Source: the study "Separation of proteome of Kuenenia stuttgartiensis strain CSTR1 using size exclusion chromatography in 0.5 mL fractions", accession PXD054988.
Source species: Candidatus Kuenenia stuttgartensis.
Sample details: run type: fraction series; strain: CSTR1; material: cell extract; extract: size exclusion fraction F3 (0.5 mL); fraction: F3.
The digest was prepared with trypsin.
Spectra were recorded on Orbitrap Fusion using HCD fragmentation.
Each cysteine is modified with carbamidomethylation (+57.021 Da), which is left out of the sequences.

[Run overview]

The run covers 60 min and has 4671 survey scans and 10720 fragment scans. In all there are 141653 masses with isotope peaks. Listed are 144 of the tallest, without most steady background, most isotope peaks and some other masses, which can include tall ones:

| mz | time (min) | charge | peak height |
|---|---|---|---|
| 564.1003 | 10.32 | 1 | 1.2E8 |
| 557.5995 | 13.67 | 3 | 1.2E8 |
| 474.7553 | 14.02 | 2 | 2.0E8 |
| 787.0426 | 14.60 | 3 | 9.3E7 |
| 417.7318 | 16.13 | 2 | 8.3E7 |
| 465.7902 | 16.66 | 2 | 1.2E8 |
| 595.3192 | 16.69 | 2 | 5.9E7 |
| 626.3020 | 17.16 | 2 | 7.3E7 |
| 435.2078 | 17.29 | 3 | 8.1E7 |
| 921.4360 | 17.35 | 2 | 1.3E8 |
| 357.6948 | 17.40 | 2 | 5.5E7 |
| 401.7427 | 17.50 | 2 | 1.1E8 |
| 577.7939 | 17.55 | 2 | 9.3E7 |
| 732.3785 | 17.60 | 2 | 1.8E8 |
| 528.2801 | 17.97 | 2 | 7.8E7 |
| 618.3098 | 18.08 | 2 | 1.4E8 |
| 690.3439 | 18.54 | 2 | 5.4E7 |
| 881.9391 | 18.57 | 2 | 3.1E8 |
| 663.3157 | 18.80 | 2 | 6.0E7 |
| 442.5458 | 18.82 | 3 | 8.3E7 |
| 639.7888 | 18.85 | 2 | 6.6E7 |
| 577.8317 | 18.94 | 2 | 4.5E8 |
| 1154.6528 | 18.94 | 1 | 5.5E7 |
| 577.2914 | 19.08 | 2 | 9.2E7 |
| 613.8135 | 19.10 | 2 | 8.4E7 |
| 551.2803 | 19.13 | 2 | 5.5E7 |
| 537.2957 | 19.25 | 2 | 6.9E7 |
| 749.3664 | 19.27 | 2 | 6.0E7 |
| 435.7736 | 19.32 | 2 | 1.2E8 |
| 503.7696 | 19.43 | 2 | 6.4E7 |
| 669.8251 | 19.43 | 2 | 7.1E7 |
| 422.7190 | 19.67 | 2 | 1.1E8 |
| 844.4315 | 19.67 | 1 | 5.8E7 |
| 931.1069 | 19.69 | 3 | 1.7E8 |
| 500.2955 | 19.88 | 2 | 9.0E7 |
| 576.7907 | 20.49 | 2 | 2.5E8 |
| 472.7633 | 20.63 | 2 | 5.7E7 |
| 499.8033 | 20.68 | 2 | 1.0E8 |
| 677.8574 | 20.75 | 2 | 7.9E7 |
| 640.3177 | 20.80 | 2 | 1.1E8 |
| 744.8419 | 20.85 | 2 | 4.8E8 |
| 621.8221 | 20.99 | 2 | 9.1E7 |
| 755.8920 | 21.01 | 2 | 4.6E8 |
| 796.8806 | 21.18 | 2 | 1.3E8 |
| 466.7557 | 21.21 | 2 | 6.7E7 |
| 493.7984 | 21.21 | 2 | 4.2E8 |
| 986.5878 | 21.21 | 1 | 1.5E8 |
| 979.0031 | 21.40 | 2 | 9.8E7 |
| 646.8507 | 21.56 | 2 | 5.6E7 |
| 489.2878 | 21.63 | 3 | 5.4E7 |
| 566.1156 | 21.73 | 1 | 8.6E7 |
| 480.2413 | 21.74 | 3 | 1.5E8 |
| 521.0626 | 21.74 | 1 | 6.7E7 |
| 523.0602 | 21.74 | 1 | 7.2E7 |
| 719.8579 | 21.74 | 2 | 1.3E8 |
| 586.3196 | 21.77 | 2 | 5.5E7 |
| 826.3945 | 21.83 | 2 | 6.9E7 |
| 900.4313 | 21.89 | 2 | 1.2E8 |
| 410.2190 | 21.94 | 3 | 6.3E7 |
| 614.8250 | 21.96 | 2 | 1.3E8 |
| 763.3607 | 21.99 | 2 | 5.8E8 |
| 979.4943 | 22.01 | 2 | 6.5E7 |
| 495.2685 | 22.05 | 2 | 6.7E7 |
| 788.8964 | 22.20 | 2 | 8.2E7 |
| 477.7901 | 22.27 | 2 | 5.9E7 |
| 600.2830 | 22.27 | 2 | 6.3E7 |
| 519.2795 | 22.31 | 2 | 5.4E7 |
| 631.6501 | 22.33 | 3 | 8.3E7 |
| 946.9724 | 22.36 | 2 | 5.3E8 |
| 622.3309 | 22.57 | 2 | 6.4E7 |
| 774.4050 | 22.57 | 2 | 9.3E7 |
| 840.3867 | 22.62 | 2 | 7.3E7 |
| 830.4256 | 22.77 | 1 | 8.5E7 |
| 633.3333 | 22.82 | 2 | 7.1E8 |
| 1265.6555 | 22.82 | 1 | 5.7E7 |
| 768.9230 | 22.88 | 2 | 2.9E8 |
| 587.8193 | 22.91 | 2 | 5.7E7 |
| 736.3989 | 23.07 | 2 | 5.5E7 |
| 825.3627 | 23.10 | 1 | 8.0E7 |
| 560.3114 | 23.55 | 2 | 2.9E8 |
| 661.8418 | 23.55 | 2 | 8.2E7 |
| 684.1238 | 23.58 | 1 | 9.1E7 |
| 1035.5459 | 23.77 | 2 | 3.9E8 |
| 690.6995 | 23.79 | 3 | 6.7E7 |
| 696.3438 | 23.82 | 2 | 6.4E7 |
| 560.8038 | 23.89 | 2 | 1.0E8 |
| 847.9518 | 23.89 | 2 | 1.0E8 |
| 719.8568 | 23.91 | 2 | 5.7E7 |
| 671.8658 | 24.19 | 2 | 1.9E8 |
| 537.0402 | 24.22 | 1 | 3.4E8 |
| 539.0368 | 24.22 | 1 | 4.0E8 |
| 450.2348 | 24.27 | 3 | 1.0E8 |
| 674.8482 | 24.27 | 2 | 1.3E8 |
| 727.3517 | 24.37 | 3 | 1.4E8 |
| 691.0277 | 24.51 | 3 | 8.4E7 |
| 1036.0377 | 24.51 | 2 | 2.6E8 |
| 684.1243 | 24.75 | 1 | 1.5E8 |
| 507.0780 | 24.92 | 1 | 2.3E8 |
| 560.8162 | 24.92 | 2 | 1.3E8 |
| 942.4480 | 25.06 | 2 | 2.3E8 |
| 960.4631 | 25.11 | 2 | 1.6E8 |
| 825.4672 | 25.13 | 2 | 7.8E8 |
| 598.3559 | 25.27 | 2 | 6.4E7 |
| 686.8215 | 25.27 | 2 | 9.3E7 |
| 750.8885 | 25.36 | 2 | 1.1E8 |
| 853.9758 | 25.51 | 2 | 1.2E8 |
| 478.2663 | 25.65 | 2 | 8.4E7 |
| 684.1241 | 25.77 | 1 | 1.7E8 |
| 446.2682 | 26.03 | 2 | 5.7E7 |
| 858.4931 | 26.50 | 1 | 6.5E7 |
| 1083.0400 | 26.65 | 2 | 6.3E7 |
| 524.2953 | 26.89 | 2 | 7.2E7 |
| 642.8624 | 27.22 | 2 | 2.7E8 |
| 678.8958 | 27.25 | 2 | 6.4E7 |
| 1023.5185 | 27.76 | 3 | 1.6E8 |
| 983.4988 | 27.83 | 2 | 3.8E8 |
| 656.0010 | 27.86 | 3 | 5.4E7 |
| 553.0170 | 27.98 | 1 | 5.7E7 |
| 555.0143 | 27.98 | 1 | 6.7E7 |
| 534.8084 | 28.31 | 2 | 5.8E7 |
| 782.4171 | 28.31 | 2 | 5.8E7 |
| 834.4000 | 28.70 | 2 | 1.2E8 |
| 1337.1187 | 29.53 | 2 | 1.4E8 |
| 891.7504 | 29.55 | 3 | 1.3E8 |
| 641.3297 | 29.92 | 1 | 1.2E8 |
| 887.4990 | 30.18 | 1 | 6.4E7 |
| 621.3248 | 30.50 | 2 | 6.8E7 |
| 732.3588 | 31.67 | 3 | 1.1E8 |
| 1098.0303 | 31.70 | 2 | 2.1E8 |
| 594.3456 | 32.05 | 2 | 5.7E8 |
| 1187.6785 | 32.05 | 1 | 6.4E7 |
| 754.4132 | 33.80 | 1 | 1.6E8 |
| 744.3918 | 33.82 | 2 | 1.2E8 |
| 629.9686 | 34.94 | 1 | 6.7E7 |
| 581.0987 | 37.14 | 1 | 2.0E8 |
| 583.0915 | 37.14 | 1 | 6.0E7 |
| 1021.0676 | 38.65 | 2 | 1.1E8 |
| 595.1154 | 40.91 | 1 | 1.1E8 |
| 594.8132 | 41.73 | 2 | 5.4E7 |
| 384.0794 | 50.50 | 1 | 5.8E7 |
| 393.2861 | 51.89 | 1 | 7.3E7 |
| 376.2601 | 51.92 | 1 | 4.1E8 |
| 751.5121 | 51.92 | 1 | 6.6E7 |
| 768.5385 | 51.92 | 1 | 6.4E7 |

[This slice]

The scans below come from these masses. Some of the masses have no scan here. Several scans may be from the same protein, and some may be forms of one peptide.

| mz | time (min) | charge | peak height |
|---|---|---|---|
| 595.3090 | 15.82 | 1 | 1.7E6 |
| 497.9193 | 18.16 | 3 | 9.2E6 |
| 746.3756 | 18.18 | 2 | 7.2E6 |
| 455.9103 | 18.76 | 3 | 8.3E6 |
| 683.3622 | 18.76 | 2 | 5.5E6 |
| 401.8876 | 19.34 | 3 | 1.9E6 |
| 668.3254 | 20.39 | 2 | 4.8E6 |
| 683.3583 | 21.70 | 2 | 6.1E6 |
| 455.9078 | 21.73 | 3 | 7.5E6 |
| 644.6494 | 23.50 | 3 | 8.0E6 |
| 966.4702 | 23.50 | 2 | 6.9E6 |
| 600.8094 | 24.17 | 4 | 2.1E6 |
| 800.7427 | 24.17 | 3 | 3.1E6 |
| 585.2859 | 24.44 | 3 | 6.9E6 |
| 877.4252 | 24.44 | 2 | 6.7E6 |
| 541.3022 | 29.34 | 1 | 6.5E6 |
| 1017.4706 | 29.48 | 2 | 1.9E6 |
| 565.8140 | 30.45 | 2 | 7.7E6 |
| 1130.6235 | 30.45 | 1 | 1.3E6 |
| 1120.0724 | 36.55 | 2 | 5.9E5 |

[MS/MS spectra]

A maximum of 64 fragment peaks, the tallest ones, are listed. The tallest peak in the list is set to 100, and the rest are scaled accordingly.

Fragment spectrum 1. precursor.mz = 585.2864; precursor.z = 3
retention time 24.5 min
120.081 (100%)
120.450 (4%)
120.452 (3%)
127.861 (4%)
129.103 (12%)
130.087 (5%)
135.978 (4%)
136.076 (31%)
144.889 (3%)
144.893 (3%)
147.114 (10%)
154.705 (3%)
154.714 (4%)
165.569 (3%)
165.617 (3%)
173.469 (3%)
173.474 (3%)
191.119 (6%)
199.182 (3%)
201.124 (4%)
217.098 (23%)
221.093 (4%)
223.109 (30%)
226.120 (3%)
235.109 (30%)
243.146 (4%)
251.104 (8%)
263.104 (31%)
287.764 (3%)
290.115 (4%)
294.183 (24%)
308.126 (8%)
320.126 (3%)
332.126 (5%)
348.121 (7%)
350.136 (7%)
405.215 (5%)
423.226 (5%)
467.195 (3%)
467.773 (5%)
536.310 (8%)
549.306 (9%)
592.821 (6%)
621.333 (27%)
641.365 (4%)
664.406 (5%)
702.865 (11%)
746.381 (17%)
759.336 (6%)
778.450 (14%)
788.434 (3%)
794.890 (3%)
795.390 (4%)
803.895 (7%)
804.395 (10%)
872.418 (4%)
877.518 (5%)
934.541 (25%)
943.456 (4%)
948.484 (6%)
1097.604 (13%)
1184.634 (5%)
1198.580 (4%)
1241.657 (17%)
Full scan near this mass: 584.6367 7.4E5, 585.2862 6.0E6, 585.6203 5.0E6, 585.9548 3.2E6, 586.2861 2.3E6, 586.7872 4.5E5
Peak identities: 147.114 -> y1+ +K; 294.183 -> y2+ +F; 423.226 -> y3+ +E; 536.310 -> y4+ +L; 664.406 -> y5+ +K; 778.450 -> y6+ +N; 877.518 -> y7+ +V; 934.541 -> y8+ +G; 467.773 -> y8++; 1097.604 -> y9+ +Y; 549.306 -> y9++; 1184.634 -> y10+ +S; 592.821 -> y10++; 1241.657 -> y11+ +G; 621.333 -> y11++; 702.865 -> y12++ +Y; 746.381 -> y13++ +S; 803.895 -> y14++ +D; 263.104 -> b2+ +FD; 350.136 -> b3+ +S; 129.103 -> y1-H2O+; 130.087 -> y1-NH3+; 405.215 -> y3-H2O+; 794.890 -> y14-H2O++; 332.126 -> b3-H2O+; 235.109 -> a2+; 221.093 -> YG internal; 223.109 -> SY-CO internal; 243.146 -> NK internal; 251.104 -> SY internal; 290.115 -> SYG-H2O internal; 308.126 -> SYG internal; 120.081 -> imm. F; 136.076 -> imm. Y; 795.390 -> y14-H2O++ isotope; 804.395 -> y14++ isotope
Candidates, best first:
#1 FDSYGSYGVNKLEFK (secure)
Source protein: DUF4340 domain-containing protein (KsCSTR_20450, Q1Q2S8, Kuenenia stuttgartiensis)

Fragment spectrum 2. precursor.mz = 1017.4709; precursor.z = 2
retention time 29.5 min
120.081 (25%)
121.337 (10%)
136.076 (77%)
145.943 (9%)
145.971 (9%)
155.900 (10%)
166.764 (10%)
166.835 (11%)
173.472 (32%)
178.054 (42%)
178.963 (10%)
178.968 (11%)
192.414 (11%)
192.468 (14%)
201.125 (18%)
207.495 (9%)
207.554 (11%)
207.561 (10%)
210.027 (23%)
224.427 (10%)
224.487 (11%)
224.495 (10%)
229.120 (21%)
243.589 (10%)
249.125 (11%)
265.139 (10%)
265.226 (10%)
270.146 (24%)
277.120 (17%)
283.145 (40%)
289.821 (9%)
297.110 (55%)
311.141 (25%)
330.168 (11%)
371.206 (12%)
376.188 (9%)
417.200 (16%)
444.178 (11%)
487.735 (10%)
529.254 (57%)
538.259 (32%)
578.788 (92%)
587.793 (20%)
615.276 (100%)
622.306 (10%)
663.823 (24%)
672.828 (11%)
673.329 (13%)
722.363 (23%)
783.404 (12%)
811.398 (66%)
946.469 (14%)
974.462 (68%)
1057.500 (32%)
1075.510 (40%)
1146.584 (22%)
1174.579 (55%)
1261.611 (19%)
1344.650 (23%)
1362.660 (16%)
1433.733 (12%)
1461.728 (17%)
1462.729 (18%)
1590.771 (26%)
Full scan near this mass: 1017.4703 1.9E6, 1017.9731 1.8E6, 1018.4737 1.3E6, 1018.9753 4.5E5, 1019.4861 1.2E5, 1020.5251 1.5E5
Peak identities: 297.110 -> y2+ +YD; 444.178 -> y3+ +F; 371.206 -> b3+ +RVD; 615.276 -> b5+ +ED; 811.398 -> b7+ +PV; 974.462 -> b8+ +Y; 487.735 -> b8++; 1075.510 -> b9+ +T; 538.259 -> b9++; 1174.579 -> b10+ +V; 587.793 -> b10++; 1261.611 -> b11+ +S; 1362.660 -> b12+ +T; 1461.728 -> b13+ +V; 1590.771 -> b14+ +E; 1057.500 -> b9-H2O+; 529.254 -> b9-H2O++; 578.788 -> b10-H2O++; 622.306 -> b11-H2O++; 1344.650 -> b12-H2O+; 672.828 -> b12-H2O++; 722.363 -> b13-H2O++; 783.404 -> a7+; 946.469 -> a8+; 1146.584 -> a10+; 1433.733 -> a13+; 201.125 -> TV internal; 229.120 -> VE internal; 249.125 -> EF-CO internal; 277.120 -> EF internal; 283.145 -> FY-CO internal; 311.141 -> FY internal; 330.168 -> TVE internal; 376.188 -> VEF internal; 417.200 -> STVE internal; 120.081 -> imm. F; 136.076 -> imm. Y; 673.329 -> b12-H2O++ isotope; 1462.729 -> b13+ isotope
Candidates, best first:
#1 RVDEDPVYTVSTVEFYD (secure)
Source protein: DUF4340 domain-containing protein (KsCSTR_20450, Q1Q2S8, Kuenenia stuttgartiensis)

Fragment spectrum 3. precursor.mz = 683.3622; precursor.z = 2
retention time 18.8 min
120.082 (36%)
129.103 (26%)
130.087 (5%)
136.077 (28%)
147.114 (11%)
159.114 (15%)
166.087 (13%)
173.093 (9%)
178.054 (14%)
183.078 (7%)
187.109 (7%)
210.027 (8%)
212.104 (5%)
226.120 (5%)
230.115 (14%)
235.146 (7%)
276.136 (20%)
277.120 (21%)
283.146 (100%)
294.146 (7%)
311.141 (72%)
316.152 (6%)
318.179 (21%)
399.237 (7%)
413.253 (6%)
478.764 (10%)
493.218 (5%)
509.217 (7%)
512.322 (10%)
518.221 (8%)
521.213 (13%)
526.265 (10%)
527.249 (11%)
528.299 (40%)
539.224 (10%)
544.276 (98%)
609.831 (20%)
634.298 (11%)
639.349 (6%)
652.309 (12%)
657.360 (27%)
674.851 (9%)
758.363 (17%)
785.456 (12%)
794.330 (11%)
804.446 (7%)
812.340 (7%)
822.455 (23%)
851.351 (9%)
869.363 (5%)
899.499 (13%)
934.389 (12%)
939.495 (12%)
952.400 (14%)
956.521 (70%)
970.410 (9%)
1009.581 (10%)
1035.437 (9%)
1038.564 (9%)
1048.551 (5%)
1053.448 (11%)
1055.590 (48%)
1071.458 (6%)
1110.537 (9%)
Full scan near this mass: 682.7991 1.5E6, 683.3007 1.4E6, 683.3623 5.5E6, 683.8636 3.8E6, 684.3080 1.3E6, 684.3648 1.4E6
Peak identities: 147.114 -> y1+ +K; 318.179 -> y3+ +GN; 544.276 -> y5+ +PE; 657.360 -> y6+ +L; 785.456 -> y7+ +K; 899.499 -> y8+ +N; 956.521 -> y9+ +G; 478.764 -> y9++; 1055.590 -> y10+ +V; 528.299 -> y10++; 609.831 -> y11++ +Y; 311.141 -> b2+ +FY; 822.455 -> b7+; 1048.551 -> b9+ +PE; 129.103 -> y1-H2O+; 130.087 -> y1-NH3+; 526.265 -> y5-H2O+; 527.249 -> y5-NH3+; 639.349 -> y6-H2O+; 939.495 -> y9-NH3+; 1038.564 -> y10-NH3+; 804.446 -> b7-H2O+; 283.146 -> a2+; 674.851 -> precursor-NH3++; 399.237 -> VGNK internal; 413.253 -> GNKL internal; 120.082 -> imm. F; 136.077 -> imm. Y
Candidates, best first:
#1 FYVGNKLPEGNK (secure)
Source protein: DUF4340 domain-containing protein (KsCSTR_20450, Q1Q2S8, Kuenenia stuttgartiensis)

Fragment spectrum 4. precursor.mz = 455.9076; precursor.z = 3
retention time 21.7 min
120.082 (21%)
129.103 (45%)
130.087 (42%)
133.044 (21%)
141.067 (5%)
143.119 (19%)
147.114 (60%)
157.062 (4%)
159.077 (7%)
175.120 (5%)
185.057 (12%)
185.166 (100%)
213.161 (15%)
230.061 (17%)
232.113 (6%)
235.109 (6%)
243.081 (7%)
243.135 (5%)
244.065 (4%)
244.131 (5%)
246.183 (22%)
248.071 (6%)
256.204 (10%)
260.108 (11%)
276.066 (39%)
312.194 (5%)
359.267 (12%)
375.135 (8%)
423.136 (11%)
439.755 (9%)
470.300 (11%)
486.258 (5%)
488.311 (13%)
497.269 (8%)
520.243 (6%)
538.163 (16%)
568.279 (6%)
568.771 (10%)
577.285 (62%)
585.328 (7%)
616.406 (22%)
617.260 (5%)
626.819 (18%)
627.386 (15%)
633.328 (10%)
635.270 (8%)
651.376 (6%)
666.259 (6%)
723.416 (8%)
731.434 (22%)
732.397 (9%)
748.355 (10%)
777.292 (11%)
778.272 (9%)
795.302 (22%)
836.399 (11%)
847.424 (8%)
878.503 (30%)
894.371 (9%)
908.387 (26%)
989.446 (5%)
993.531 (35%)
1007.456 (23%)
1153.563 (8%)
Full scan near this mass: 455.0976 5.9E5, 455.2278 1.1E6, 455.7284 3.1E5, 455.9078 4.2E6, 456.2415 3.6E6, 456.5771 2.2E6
Peak identities: 147.114 -> y1+ +K; 246.183 -> y2+ +V; 359.267 -> y3+ +L; 488.311 -> y4+ +E; 616.406 -> y5+ +K; 731.434 -> y6+ +D; 878.503 -> y7+ +F; 439.755 -> y7++; 993.531 -> y8+ +D; 497.269 -> y8++; 1153.563 -> y9+ +C; 577.285 -> y9++; 626.819 -> y10++ +V; 213.161 -> b2+ +LV; 1007.456 -> b8+; 129.103 -> y1-H2O+; 130.087 -> y1-NH3+; 470.300 -> y4-H2O+; 568.279 -> y9-H2O++; 568.771 -> y9-NH3++; 989.446 -> b8-H2O+; 185.166 -> a2+; 232.113 -> VC-CO internal; 243.135 -> EL internal; 244.131 -> DK internal; 248.071 -> CD-CO internal; 260.108 -> VC internal; 276.066 -> CD internal; 375.135 -> VCD internal; 423.136 -> CDF internal; 486.258 -> DKEL internal; 520.243 -> FDKE internal; 538.163 -> CDFD internal; 120.082 -> imm. F; 133.044 -> imm. C(cam)
Candidates, best first:
#1 LVCDFDKELVK (secure)
Source protein: DUF4340 domain-containing protein (KsCSTR_20450, Q1Q2S8, Kuenenia stuttgartiensis)

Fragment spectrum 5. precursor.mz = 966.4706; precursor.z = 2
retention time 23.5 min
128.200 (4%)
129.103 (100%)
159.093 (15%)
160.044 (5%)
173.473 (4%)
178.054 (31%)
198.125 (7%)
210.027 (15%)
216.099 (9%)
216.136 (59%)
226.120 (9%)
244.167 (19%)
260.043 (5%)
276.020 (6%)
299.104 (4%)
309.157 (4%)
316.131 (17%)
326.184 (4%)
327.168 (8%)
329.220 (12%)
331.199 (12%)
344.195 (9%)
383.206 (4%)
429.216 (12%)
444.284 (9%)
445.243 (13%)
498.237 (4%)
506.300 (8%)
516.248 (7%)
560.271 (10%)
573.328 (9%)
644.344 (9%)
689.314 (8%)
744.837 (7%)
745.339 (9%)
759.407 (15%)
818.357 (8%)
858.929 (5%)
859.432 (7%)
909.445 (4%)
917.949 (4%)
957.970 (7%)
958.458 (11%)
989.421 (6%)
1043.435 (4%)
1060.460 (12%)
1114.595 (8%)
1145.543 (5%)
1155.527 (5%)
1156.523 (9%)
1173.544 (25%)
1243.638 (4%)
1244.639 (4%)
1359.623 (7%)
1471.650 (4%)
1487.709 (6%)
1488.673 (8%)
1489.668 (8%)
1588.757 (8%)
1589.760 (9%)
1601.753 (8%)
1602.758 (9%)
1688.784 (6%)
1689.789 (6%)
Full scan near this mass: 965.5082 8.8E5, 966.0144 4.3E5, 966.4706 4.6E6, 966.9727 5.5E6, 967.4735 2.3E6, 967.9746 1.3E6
Peak identities: 244.167 -> y2+ +KP; 331.199 -> y3+ +S; 444.284 -> y4+ +L; 573.328 -> y5+ +E; 759.407 -> y6+ +W; 1114.595 -> y10+; 1243.638 -> y11+ +E; 1487.709 -> y13+ +DE; 1588.757 -> y14+ +T; 858.929 -> y15++ +K; 216.099 -> b2+ +TN; 344.195 -> b3+ +K; 445.243 -> b4+ +T; 560.271 -> b5+ +D; 689.314 -> b6+ +E; 818.357 -> b7+ +E; 989.421 -> b9+ +GN; 1060.460 -> b10+ +A; 1173.544 -> b11+ +I; 1359.623 -> b12+ +W; 1488.673 -> b13+ +E; 744.837 -> b13++; 1601.753 -> b14+ +L; 1688.784 -> b15+ +S; 326.184 -> b3-H2O+; 327.168 -> b3-NH3+; 1043.435 -> b10-NH3+; 1155.527 -> b11-H2O+; 1156.523 -> b11-NH3+; 1471.650 -> b13-NH3+; 1145.543 -> a11+; 957.970 -> precursor-NH3++; 198.125 -> SK-H2O internal; 216.136 -> SK internal; 316.131 -> WE internal; 329.220 -> LSK internal; 429.216 -> IWE internal; 516.248 -> WELS internal; 159.093 -> imm. W; 745.339 -> b13++ isotope; 859.432 -> y15++ isotope; 1244.639 -> y11+ isotope; 1489.668 -> b13+ isotope; 1589.760 -> y14+ isotope; 1602.758 -> b14+ isotope; 1689.789 -> b15+ isotope
Candidates, best first:
#1 TNKTDEEGNAIWELSKP (secure)
Source protein: DUF4340 domain-containing protein (KsCSTR_20450, Q1Q2S8, Kuenenia stuttgartiensis)

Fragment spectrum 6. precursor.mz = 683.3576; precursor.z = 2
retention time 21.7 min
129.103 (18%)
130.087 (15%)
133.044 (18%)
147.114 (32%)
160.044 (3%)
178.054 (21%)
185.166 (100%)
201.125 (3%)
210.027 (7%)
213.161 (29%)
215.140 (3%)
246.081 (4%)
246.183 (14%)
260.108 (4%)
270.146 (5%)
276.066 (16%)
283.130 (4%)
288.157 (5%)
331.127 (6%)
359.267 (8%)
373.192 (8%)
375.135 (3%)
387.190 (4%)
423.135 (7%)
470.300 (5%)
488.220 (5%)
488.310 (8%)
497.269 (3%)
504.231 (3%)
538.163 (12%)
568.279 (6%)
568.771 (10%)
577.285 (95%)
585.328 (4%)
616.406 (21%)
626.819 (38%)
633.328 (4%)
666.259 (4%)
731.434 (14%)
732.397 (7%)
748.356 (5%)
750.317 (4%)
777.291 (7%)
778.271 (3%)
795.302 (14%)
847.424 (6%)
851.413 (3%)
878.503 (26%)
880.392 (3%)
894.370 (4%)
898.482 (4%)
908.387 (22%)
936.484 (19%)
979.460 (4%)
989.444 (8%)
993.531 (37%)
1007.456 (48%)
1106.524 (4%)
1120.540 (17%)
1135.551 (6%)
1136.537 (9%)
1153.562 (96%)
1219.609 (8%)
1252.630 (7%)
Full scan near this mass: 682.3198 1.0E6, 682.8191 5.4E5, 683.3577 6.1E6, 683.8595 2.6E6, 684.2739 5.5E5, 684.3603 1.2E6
The same neutral mass as scan 4, in a different charge state and at about the same time. Recurring here: scan 4's y5+, y6+, y7+, y8+, y8++, y9+, y9++ and y10++.
Peak identities: 147.114 -> y1+ +K; 246.183 -> y2+ +V; 359.267 -> y3+ +L; 488.310 -> y4+ +E; 616.406 -> y5+ +K; 731.434 -> y6+ +D; 878.503 -> y7+ +F; 993.531 -> y8+ +D; 497.269 -> y8++; 1153.562 -> y9+ +C; 577.285 -> y9++; 1252.630 -> y10+ +V; 626.819 -> y10++; 213.161 -> b2+ +LV; 373.192 -> b3+ +C; 488.220 -> b4+ +D; 750.317 -> b6+ +FD; 1007.456 -> b8+ +KE; 504.231 -> b8++; 1120.540 -> b9+ +L; 1219.609 -> b10+ +V; 129.103 -> y1-H2O+; 130.087 -> y1-NH3+; 470.300 -> y4-H2O+; 1135.551 -> y9-H2O+; 1136.537 -> y9-NH3+; 568.279 -> y9-H2O++; 568.771 -> y9-NH3++; 989.444 -> b8-H2O+; 185.166 -> a2+; 979.460 -> a8+; 260.108 -> VC internal; 276.066 -> CD internal; 375.135 -> VCD internal; 423.135 -> CDF internal; 538.163 -> CDFD internal; 133.044 -> imm. C(cam)
Candidates, best first:
#1 LVCDFDKELVK (secure)
Source protein: DUF4340 domain-containing protein (KsCSTR_20450, Q1Q2S8, Kuenenia stuttgartiensis)

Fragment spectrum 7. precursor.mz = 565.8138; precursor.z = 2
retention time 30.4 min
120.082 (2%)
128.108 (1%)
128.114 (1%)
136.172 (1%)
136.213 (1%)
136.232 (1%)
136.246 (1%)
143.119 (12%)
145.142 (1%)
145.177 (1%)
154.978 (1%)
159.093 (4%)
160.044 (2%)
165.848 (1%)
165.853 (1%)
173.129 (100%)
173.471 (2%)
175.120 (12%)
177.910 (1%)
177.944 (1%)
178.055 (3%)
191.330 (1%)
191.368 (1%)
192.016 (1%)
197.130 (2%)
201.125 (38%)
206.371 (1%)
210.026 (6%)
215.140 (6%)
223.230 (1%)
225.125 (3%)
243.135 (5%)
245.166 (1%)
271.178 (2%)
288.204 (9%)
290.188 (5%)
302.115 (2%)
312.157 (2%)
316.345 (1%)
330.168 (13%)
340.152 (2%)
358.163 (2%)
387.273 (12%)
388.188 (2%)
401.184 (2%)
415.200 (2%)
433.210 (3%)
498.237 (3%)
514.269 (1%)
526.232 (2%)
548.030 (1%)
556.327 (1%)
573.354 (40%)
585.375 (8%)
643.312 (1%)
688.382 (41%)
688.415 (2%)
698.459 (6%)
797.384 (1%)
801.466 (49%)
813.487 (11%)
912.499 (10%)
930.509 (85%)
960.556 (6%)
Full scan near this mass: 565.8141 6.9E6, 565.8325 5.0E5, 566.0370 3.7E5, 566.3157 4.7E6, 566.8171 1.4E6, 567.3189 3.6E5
Peak identities: 175.120 -> y1+ +R; 288.204 -> y2+ +I; 387.273 -> y3+ +V; 573.354 -> y4+ +W; 688.382 -> y5+ +D; 801.466 -> y6+ +L; 930.509 -> y7+ +E; 201.125 -> b2+ +SL; 330.168 -> b3+ +E; 271.178 -> y2-NH3+; 556.327 -> y4-NH3+; 912.499 -> y7-H2O+; 312.157 -> b3-H2O+; 173.129 -> a2+; 215.140 -> LE-CO internal; 225.125 -> LE-H2O internal; 243.135 -> LE internal; 302.115 -> DW internal; 340.152 -> ELD-H2O internal; 358.163 -> ELD internal; 401.184 -> DWV internal; 415.200 -> LDW internal; 514.269 -> LDWV internal; 159.093 -> imm. W
Candidates, best first:
#1 SLELDWVIR (secure)
Source protein: DUF4340 domain-containing protein (KsCSTR_20450, Q1Q2S8, Kuenenia stuttgartiensis)

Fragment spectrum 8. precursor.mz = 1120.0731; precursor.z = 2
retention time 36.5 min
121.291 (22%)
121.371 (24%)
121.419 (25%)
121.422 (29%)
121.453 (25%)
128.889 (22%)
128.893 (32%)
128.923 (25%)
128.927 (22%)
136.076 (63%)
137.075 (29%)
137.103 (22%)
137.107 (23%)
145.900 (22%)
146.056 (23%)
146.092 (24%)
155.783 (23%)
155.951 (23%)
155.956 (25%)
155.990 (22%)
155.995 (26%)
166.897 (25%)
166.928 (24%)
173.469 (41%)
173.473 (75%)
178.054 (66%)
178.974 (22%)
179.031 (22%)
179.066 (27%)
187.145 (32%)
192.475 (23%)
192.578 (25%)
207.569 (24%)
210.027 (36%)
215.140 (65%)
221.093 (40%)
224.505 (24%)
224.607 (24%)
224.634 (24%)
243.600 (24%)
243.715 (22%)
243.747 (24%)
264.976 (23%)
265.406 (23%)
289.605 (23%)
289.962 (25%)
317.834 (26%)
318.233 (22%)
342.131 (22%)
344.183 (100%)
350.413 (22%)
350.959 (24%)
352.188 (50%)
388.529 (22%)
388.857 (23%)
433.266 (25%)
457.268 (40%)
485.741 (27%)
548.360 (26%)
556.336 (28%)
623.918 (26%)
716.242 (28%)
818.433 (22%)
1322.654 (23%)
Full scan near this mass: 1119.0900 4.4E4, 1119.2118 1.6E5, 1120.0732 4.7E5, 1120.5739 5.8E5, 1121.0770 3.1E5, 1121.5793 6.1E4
Peak identities: 352.188 -> y3+ +YGL; 1322.654 -> y12+; 215.140 -> b2+ +TL; 344.183 -> b3+ +E; 457.268 -> b4+ +I; 556.336 -> b5+ +V; 818.433 -> b7+ +DF; 187.145 -> a2+; 342.131 -> PED internal; 136.076 -> imm. Y
Candidates, best first:
#1 TLEIVDFVSDKPEDLSVYGL (probable)
Source protein: DUF4340 domain-containing protein (KsCSTR_20450, Q1Q2S8, Kuenenia stuttgartiensis)

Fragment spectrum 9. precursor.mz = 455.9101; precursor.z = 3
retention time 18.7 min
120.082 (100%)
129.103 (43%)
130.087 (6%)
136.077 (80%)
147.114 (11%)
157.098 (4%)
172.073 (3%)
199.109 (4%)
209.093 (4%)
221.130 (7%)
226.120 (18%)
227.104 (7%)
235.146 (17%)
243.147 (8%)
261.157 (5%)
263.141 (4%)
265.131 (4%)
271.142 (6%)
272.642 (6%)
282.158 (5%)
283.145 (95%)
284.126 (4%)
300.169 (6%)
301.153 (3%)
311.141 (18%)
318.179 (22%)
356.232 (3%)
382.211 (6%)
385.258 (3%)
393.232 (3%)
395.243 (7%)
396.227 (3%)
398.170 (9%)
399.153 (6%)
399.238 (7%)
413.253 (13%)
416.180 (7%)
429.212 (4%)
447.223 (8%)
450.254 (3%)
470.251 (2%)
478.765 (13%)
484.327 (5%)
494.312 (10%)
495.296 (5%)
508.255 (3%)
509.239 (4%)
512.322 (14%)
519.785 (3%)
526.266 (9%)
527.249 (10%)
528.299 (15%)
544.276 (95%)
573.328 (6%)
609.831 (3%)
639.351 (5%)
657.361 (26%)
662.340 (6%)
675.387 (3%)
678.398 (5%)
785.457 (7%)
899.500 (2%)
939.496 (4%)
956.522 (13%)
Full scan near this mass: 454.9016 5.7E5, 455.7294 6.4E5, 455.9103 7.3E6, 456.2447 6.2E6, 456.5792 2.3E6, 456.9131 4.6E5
Same neutral mass as scan 3, at another charge and at about the same time. Recurring here: scan 3's y5+, y6+, y7+, y8+, y9+, y9++, y10++ and y11++.
Peak identities: 147.114 -> y1+ +K; 261.157 -> y2+ +N; 318.179 -> y3+ +G; 447.223 -> y4+ +E; 544.276 -> y5+ +P; 272.642 -> y5++; 657.361 -> y6+ +L; 785.457 -> y7+ +K; 393.232 -> y7++; 899.500 -> y8+ +N; 450.254 -> y8++; 956.522 -> y9+ +G; 478.765 -> y9++; 528.299 -> y10++ +V; 609.831 -> y11++ +Y; 311.141 -> b2+ +FY; 129.103 -> y1-H2O+; 130.087 -> y1-NH3+; 243.147 -> y2-H2O+; 300.169 -> y3-H2O+; 301.153 -> y3-NH3+; 429.212 -> y4-H2O+; 526.266 -> y5-H2O+; 527.249 -> y5-NH3+; 639.351 -> y6-H2O+; 939.496 -> y9-NH3+; 470.251 -> y9-NH3++; 519.785 -> y10-NH3++; 283.145 -> a2+; 382.211 -> a3+; 157.098 -> VG internal; 172.073 -> GN internal; 199.109 -> PE-CO internal; 209.093 -> PE-H2O internal; 227.104 -> PE internal; 235.146 -> YV-CO internal; 263.141 -> YV internal; 271.142 -> VGN internal; 284.126 -> PEG internal; 356.232 -> NKL internal; 398.170 -> PEGN internal; 399.238 -> VGNK internal; 413.253 -> GNKL internal; 120.082 -> imm. F; 136.077 -> imm. Y
Candidates, best first:
#1 FYVGNKLPEGNK (secure)
Source protein: DUF4340 domain-containing protein (KsCSTR_20450, Q1Q2S8, Kuenenia stuttgartiensis)

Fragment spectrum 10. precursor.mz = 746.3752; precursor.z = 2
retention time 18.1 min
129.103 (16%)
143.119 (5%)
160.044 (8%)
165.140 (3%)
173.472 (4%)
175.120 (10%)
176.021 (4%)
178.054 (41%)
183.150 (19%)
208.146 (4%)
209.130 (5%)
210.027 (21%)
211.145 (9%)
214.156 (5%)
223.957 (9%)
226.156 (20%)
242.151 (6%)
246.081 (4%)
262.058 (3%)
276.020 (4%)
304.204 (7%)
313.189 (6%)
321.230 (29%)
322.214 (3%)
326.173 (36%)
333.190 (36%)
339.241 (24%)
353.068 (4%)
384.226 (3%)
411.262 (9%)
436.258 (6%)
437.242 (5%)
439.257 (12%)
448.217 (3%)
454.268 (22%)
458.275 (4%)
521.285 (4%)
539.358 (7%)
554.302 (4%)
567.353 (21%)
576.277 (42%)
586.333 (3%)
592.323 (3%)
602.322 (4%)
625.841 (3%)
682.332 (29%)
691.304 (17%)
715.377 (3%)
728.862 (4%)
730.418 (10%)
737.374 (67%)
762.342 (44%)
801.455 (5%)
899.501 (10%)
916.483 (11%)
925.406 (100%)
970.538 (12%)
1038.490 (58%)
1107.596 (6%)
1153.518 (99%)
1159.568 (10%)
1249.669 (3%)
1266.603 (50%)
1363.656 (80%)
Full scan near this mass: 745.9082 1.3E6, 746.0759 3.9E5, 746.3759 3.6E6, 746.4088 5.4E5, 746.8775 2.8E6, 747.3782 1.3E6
Peak identities: 175.120 -> y1+ +R; 333.190 -> y3+ +SA; 448.217 -> y4+ +D; 576.277 -> y5+ +Q; 691.304 -> y6+ +D; 762.342 -> y7+ +A; 925.406 -> y8+ +Y; 1038.490 -> y9+ +I; 1153.518 -> y10+ +D; 1266.603 -> y11+ +I; 1363.656 -> y12+ +P; 682.332 -> y12++; 226.156 -> b2+ +KP; 339.241 -> b3+ +I; 454.268 -> b4+ +D; 567.353 -> b5+ +I; 730.418 -> b6+ +Y; 801.455 -> b7+ +A; 916.483 -> b8+ +D; 1159.568 -> b10+ +QD; 208.146 -> b2-H2O+; 209.130 -> b2-NH3+; 321.230 -> b3-H2O+; 322.214 -> b3-NH3+; 436.258 -> b4-H2O+; 437.242 -> b4-NH3+; 539.358 -> a5+; 737.374 -> precursor-H2O++; 183.150 -> PI-CO internal; 211.145 -> PI internal; 326.173 -> PID internal; 439.257 -> PIDI internal; 602.322 -> PIDIY internal
Candidates, best first:
#1 KPIDIYADQDSAR (secure)
Source protein: DUF4340 domain-containing protein (KsCSTR_20450, Q1Q2S8, Kuenenia stuttgartiensis)

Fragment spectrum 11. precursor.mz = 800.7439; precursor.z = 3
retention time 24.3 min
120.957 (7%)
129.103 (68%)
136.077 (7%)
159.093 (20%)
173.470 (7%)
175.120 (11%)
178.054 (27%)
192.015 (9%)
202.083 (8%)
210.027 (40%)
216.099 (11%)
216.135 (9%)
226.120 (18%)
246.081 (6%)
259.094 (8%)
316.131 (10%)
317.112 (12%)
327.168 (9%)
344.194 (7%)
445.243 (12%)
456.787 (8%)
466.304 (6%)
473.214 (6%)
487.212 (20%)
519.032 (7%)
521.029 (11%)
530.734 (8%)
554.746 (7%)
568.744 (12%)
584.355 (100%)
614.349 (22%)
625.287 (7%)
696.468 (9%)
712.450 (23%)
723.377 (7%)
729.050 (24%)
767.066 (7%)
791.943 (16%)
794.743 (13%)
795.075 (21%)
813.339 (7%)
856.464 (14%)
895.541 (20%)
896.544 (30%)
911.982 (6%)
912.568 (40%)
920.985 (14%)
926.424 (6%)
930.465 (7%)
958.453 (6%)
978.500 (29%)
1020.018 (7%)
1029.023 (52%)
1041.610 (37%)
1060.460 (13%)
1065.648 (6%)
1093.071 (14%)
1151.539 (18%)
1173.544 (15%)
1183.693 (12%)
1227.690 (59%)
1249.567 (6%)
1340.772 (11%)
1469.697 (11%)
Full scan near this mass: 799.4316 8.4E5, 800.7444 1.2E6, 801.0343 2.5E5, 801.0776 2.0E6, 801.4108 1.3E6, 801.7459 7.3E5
Compared with scan 5, the neutral mass is about 468.28 Da heavier. Recurring here: scan 5's b2+, b3+, b4+, b10+ and b11+. Moved by the same mass, divided by the ion's charge: that scan's y2+ to 712.450 (y6+ here), y4+ to 912.568 (y8+ here), y5+ to 1041.610 (y9+ here), y6+ to 1227.690 (y10+ here), y15++ to 1093.071 (y19++ here).
Peak identities: 175.120 -> y1+ +R; 584.355 -> y5+; 712.450 -> y6+ +K; 912.568 -> y8+ +LS; 456.787 -> y8++; 1041.610 -> y9+ +E; 1227.690 -> y10+ +W; 614.349 -> y10++; 1340.772 -> y11+ +I; 791.943 -> y14++ +GNA; 856.464 -> y15++ +E; 920.985 -> y16++ +E; 978.500 -> y17++ +D; 1029.023 -> y18++ +T; 1093.071 -> y19++ +K; 729.050 -> y19+++; 767.066 -> y20+++ +N; 216.099 -> b2+ +TN; 344.194 -> b3+ +K; 445.243 -> b4+ +T; 1060.460 -> b10+; 530.734 -> b10++; 1173.544 -> b11+ +I; 895.541 -> y8-NH3+; 911.982 -> y16-H2O++; 1020.018 -> y18-H2O++; 327.168 -> b3-NH3+; 794.743 -> precursor-H2O+++; 795.075 -> precursor-NH3+++; 216.135 -> SK internal; 259.094 -> EE internal; 316.131 -> WE internal; 159.093 -> imm. W
Candidates, best first:
#1 TNKTDEEGNAIWELSKPIQAR (secure)
Source protein: DUF4340 domain-containing protein (KsCSTR_20450, Q1Q2S8, Kuenenia stuttgartiensis)

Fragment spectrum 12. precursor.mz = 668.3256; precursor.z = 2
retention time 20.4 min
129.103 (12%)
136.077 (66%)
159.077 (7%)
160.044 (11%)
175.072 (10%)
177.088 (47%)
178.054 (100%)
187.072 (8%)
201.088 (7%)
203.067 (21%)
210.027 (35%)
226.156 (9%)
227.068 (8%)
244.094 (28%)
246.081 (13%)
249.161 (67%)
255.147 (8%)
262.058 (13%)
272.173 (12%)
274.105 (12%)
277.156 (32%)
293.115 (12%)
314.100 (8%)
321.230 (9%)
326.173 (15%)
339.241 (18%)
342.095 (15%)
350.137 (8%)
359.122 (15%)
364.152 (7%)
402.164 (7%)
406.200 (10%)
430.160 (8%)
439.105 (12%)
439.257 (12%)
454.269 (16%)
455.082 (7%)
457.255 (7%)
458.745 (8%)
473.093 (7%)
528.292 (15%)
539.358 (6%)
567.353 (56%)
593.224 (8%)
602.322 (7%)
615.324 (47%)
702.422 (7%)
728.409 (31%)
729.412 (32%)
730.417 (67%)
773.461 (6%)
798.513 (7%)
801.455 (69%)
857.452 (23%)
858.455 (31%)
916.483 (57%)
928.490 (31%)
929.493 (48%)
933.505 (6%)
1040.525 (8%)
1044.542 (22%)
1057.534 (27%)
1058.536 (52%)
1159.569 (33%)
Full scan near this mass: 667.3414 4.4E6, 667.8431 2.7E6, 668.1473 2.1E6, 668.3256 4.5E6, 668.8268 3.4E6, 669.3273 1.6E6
Compared with scan 10, this peptide measures about 156.10 Da lighter. The peaks in common include that scan's b2+, b3+, b4+, b5+, b6+, b7+, b8+ and b10+. Moved by the same mass: scan 10's y3+ to 177.088 (y2+ here).
Peak identities: 177.088 -> y2+ +SA; 226.156 -> b2+ +KP; 339.241 -> b3+ +I; 454.269 -> b4+ +D; 567.353 -> b5+ +I; 730.417 -> b6+ +Y; 801.455 -> b7+ +A; 916.483 -> b8+ +D; 458.745 -> b8++; 1044.542 -> b9+ +Q; 1159.569 -> b10+ +D; 159.077 -> y2-H2O+; 274.105 -> y3-H2O+; 402.164 -> y4-H2O+; 321.230 -> b3-H2O+; 539.358 -> a5+; 702.422 -> a6+; 773.461 -> a7+; 326.173 -> PID internal; 350.137 -> YAD internal; 359.122 -> DQD internal; 430.160 -> ADQD internal; 439.257 -> PIDI internal; 602.322 -> PIDIY internal; 136.077 -> imm. Y
Candidates, best first:
#1 KPIDIYADQDSA (secure)
Source protein: DUF4340 domain-containing protein (KsCSTR_20450, Q1Q2S8, Kuenenia stuttgartiensis)

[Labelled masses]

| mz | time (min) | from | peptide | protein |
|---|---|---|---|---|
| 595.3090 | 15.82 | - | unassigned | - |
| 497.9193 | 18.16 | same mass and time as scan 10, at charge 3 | KPIDIYADQDSAR | DUF4340 domain-containing protein (Q1Q2S8) |
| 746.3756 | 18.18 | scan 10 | KPIDIYADQDSAR | DUF4340 domain-containing protein (Q1Q2S8) |
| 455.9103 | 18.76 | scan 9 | FYVGNKLPEGNK | DUF4340 domain-containing protein (Q1Q2S8) |
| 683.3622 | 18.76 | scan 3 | FYVGNKLPEGNK | DUF4340 domain-containing protein (Q1Q2S8) |
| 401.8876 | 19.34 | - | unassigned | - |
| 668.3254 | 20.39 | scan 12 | KPIDIYADQDSA | DUF4340 domain-containing protein (Q1Q2S8) |
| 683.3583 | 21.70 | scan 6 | LVCDFDKELVK | DUF4340 domain-containing protein (Q1Q2S8) |
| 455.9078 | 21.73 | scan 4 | LVCDFDKELVK | DUF4340 domain-containing protein (Q1Q2S8) |
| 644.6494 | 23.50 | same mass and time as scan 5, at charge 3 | TNKTDEEGNAIWELSKP | DUF4340 domain-containing protein (Q1Q2S8) |
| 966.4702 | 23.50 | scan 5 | TNKTDEEGNAIWELSKP | DUF4340 domain-containing protein (Q1Q2S8) |
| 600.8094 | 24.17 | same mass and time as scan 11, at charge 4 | TNKTDEEGNAIWELSKPIQAR | DUF4340 domain-containing protein (Q1Q2S8) |
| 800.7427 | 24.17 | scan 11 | TNKTDEEGNAIWELSKPIQAR | DUF4340 domain-containing protein (Q1Q2S8) |
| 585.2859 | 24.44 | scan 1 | FDSYGSYGVNKLEFK | DUF4340 domain-containing protein (Q1Q2S8) |
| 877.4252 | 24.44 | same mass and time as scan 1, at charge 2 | FDSYGSYGVNKLEFK | DUF4340 domain-containing protein (Q1Q2S8) |
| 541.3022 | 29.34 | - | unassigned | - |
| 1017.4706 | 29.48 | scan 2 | RVDEDPVYTVSTVEFYD | DUF4340 domain-containing protein (Q1Q2S8) |
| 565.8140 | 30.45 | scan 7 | SLELDWVIR | DUF4340 domain-containing protein (Q1Q2S8) |
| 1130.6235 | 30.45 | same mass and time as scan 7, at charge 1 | SLELDWVIR | DUF4340 domain-containing protein (Q1Q2S8) |
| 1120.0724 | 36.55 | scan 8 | TLEIVDFVSDKPEDLSVYGL | DUF4340 domain-containing protein (Q1Q2S8) |

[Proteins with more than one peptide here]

- Scans 1, 2, 3, 4, 5, 6, 7, 8, 9, 10, 11 and 12: 10 peptides of DUF4340 domain-containing protein (KsCSTR_20450, Q1Q2S8, Kuenenia stuttgartiensis). These scans cover residues 331-345, 356-377, 385-404, 424-435, 440-456, 469-479 and 495-515 of its 809 residues.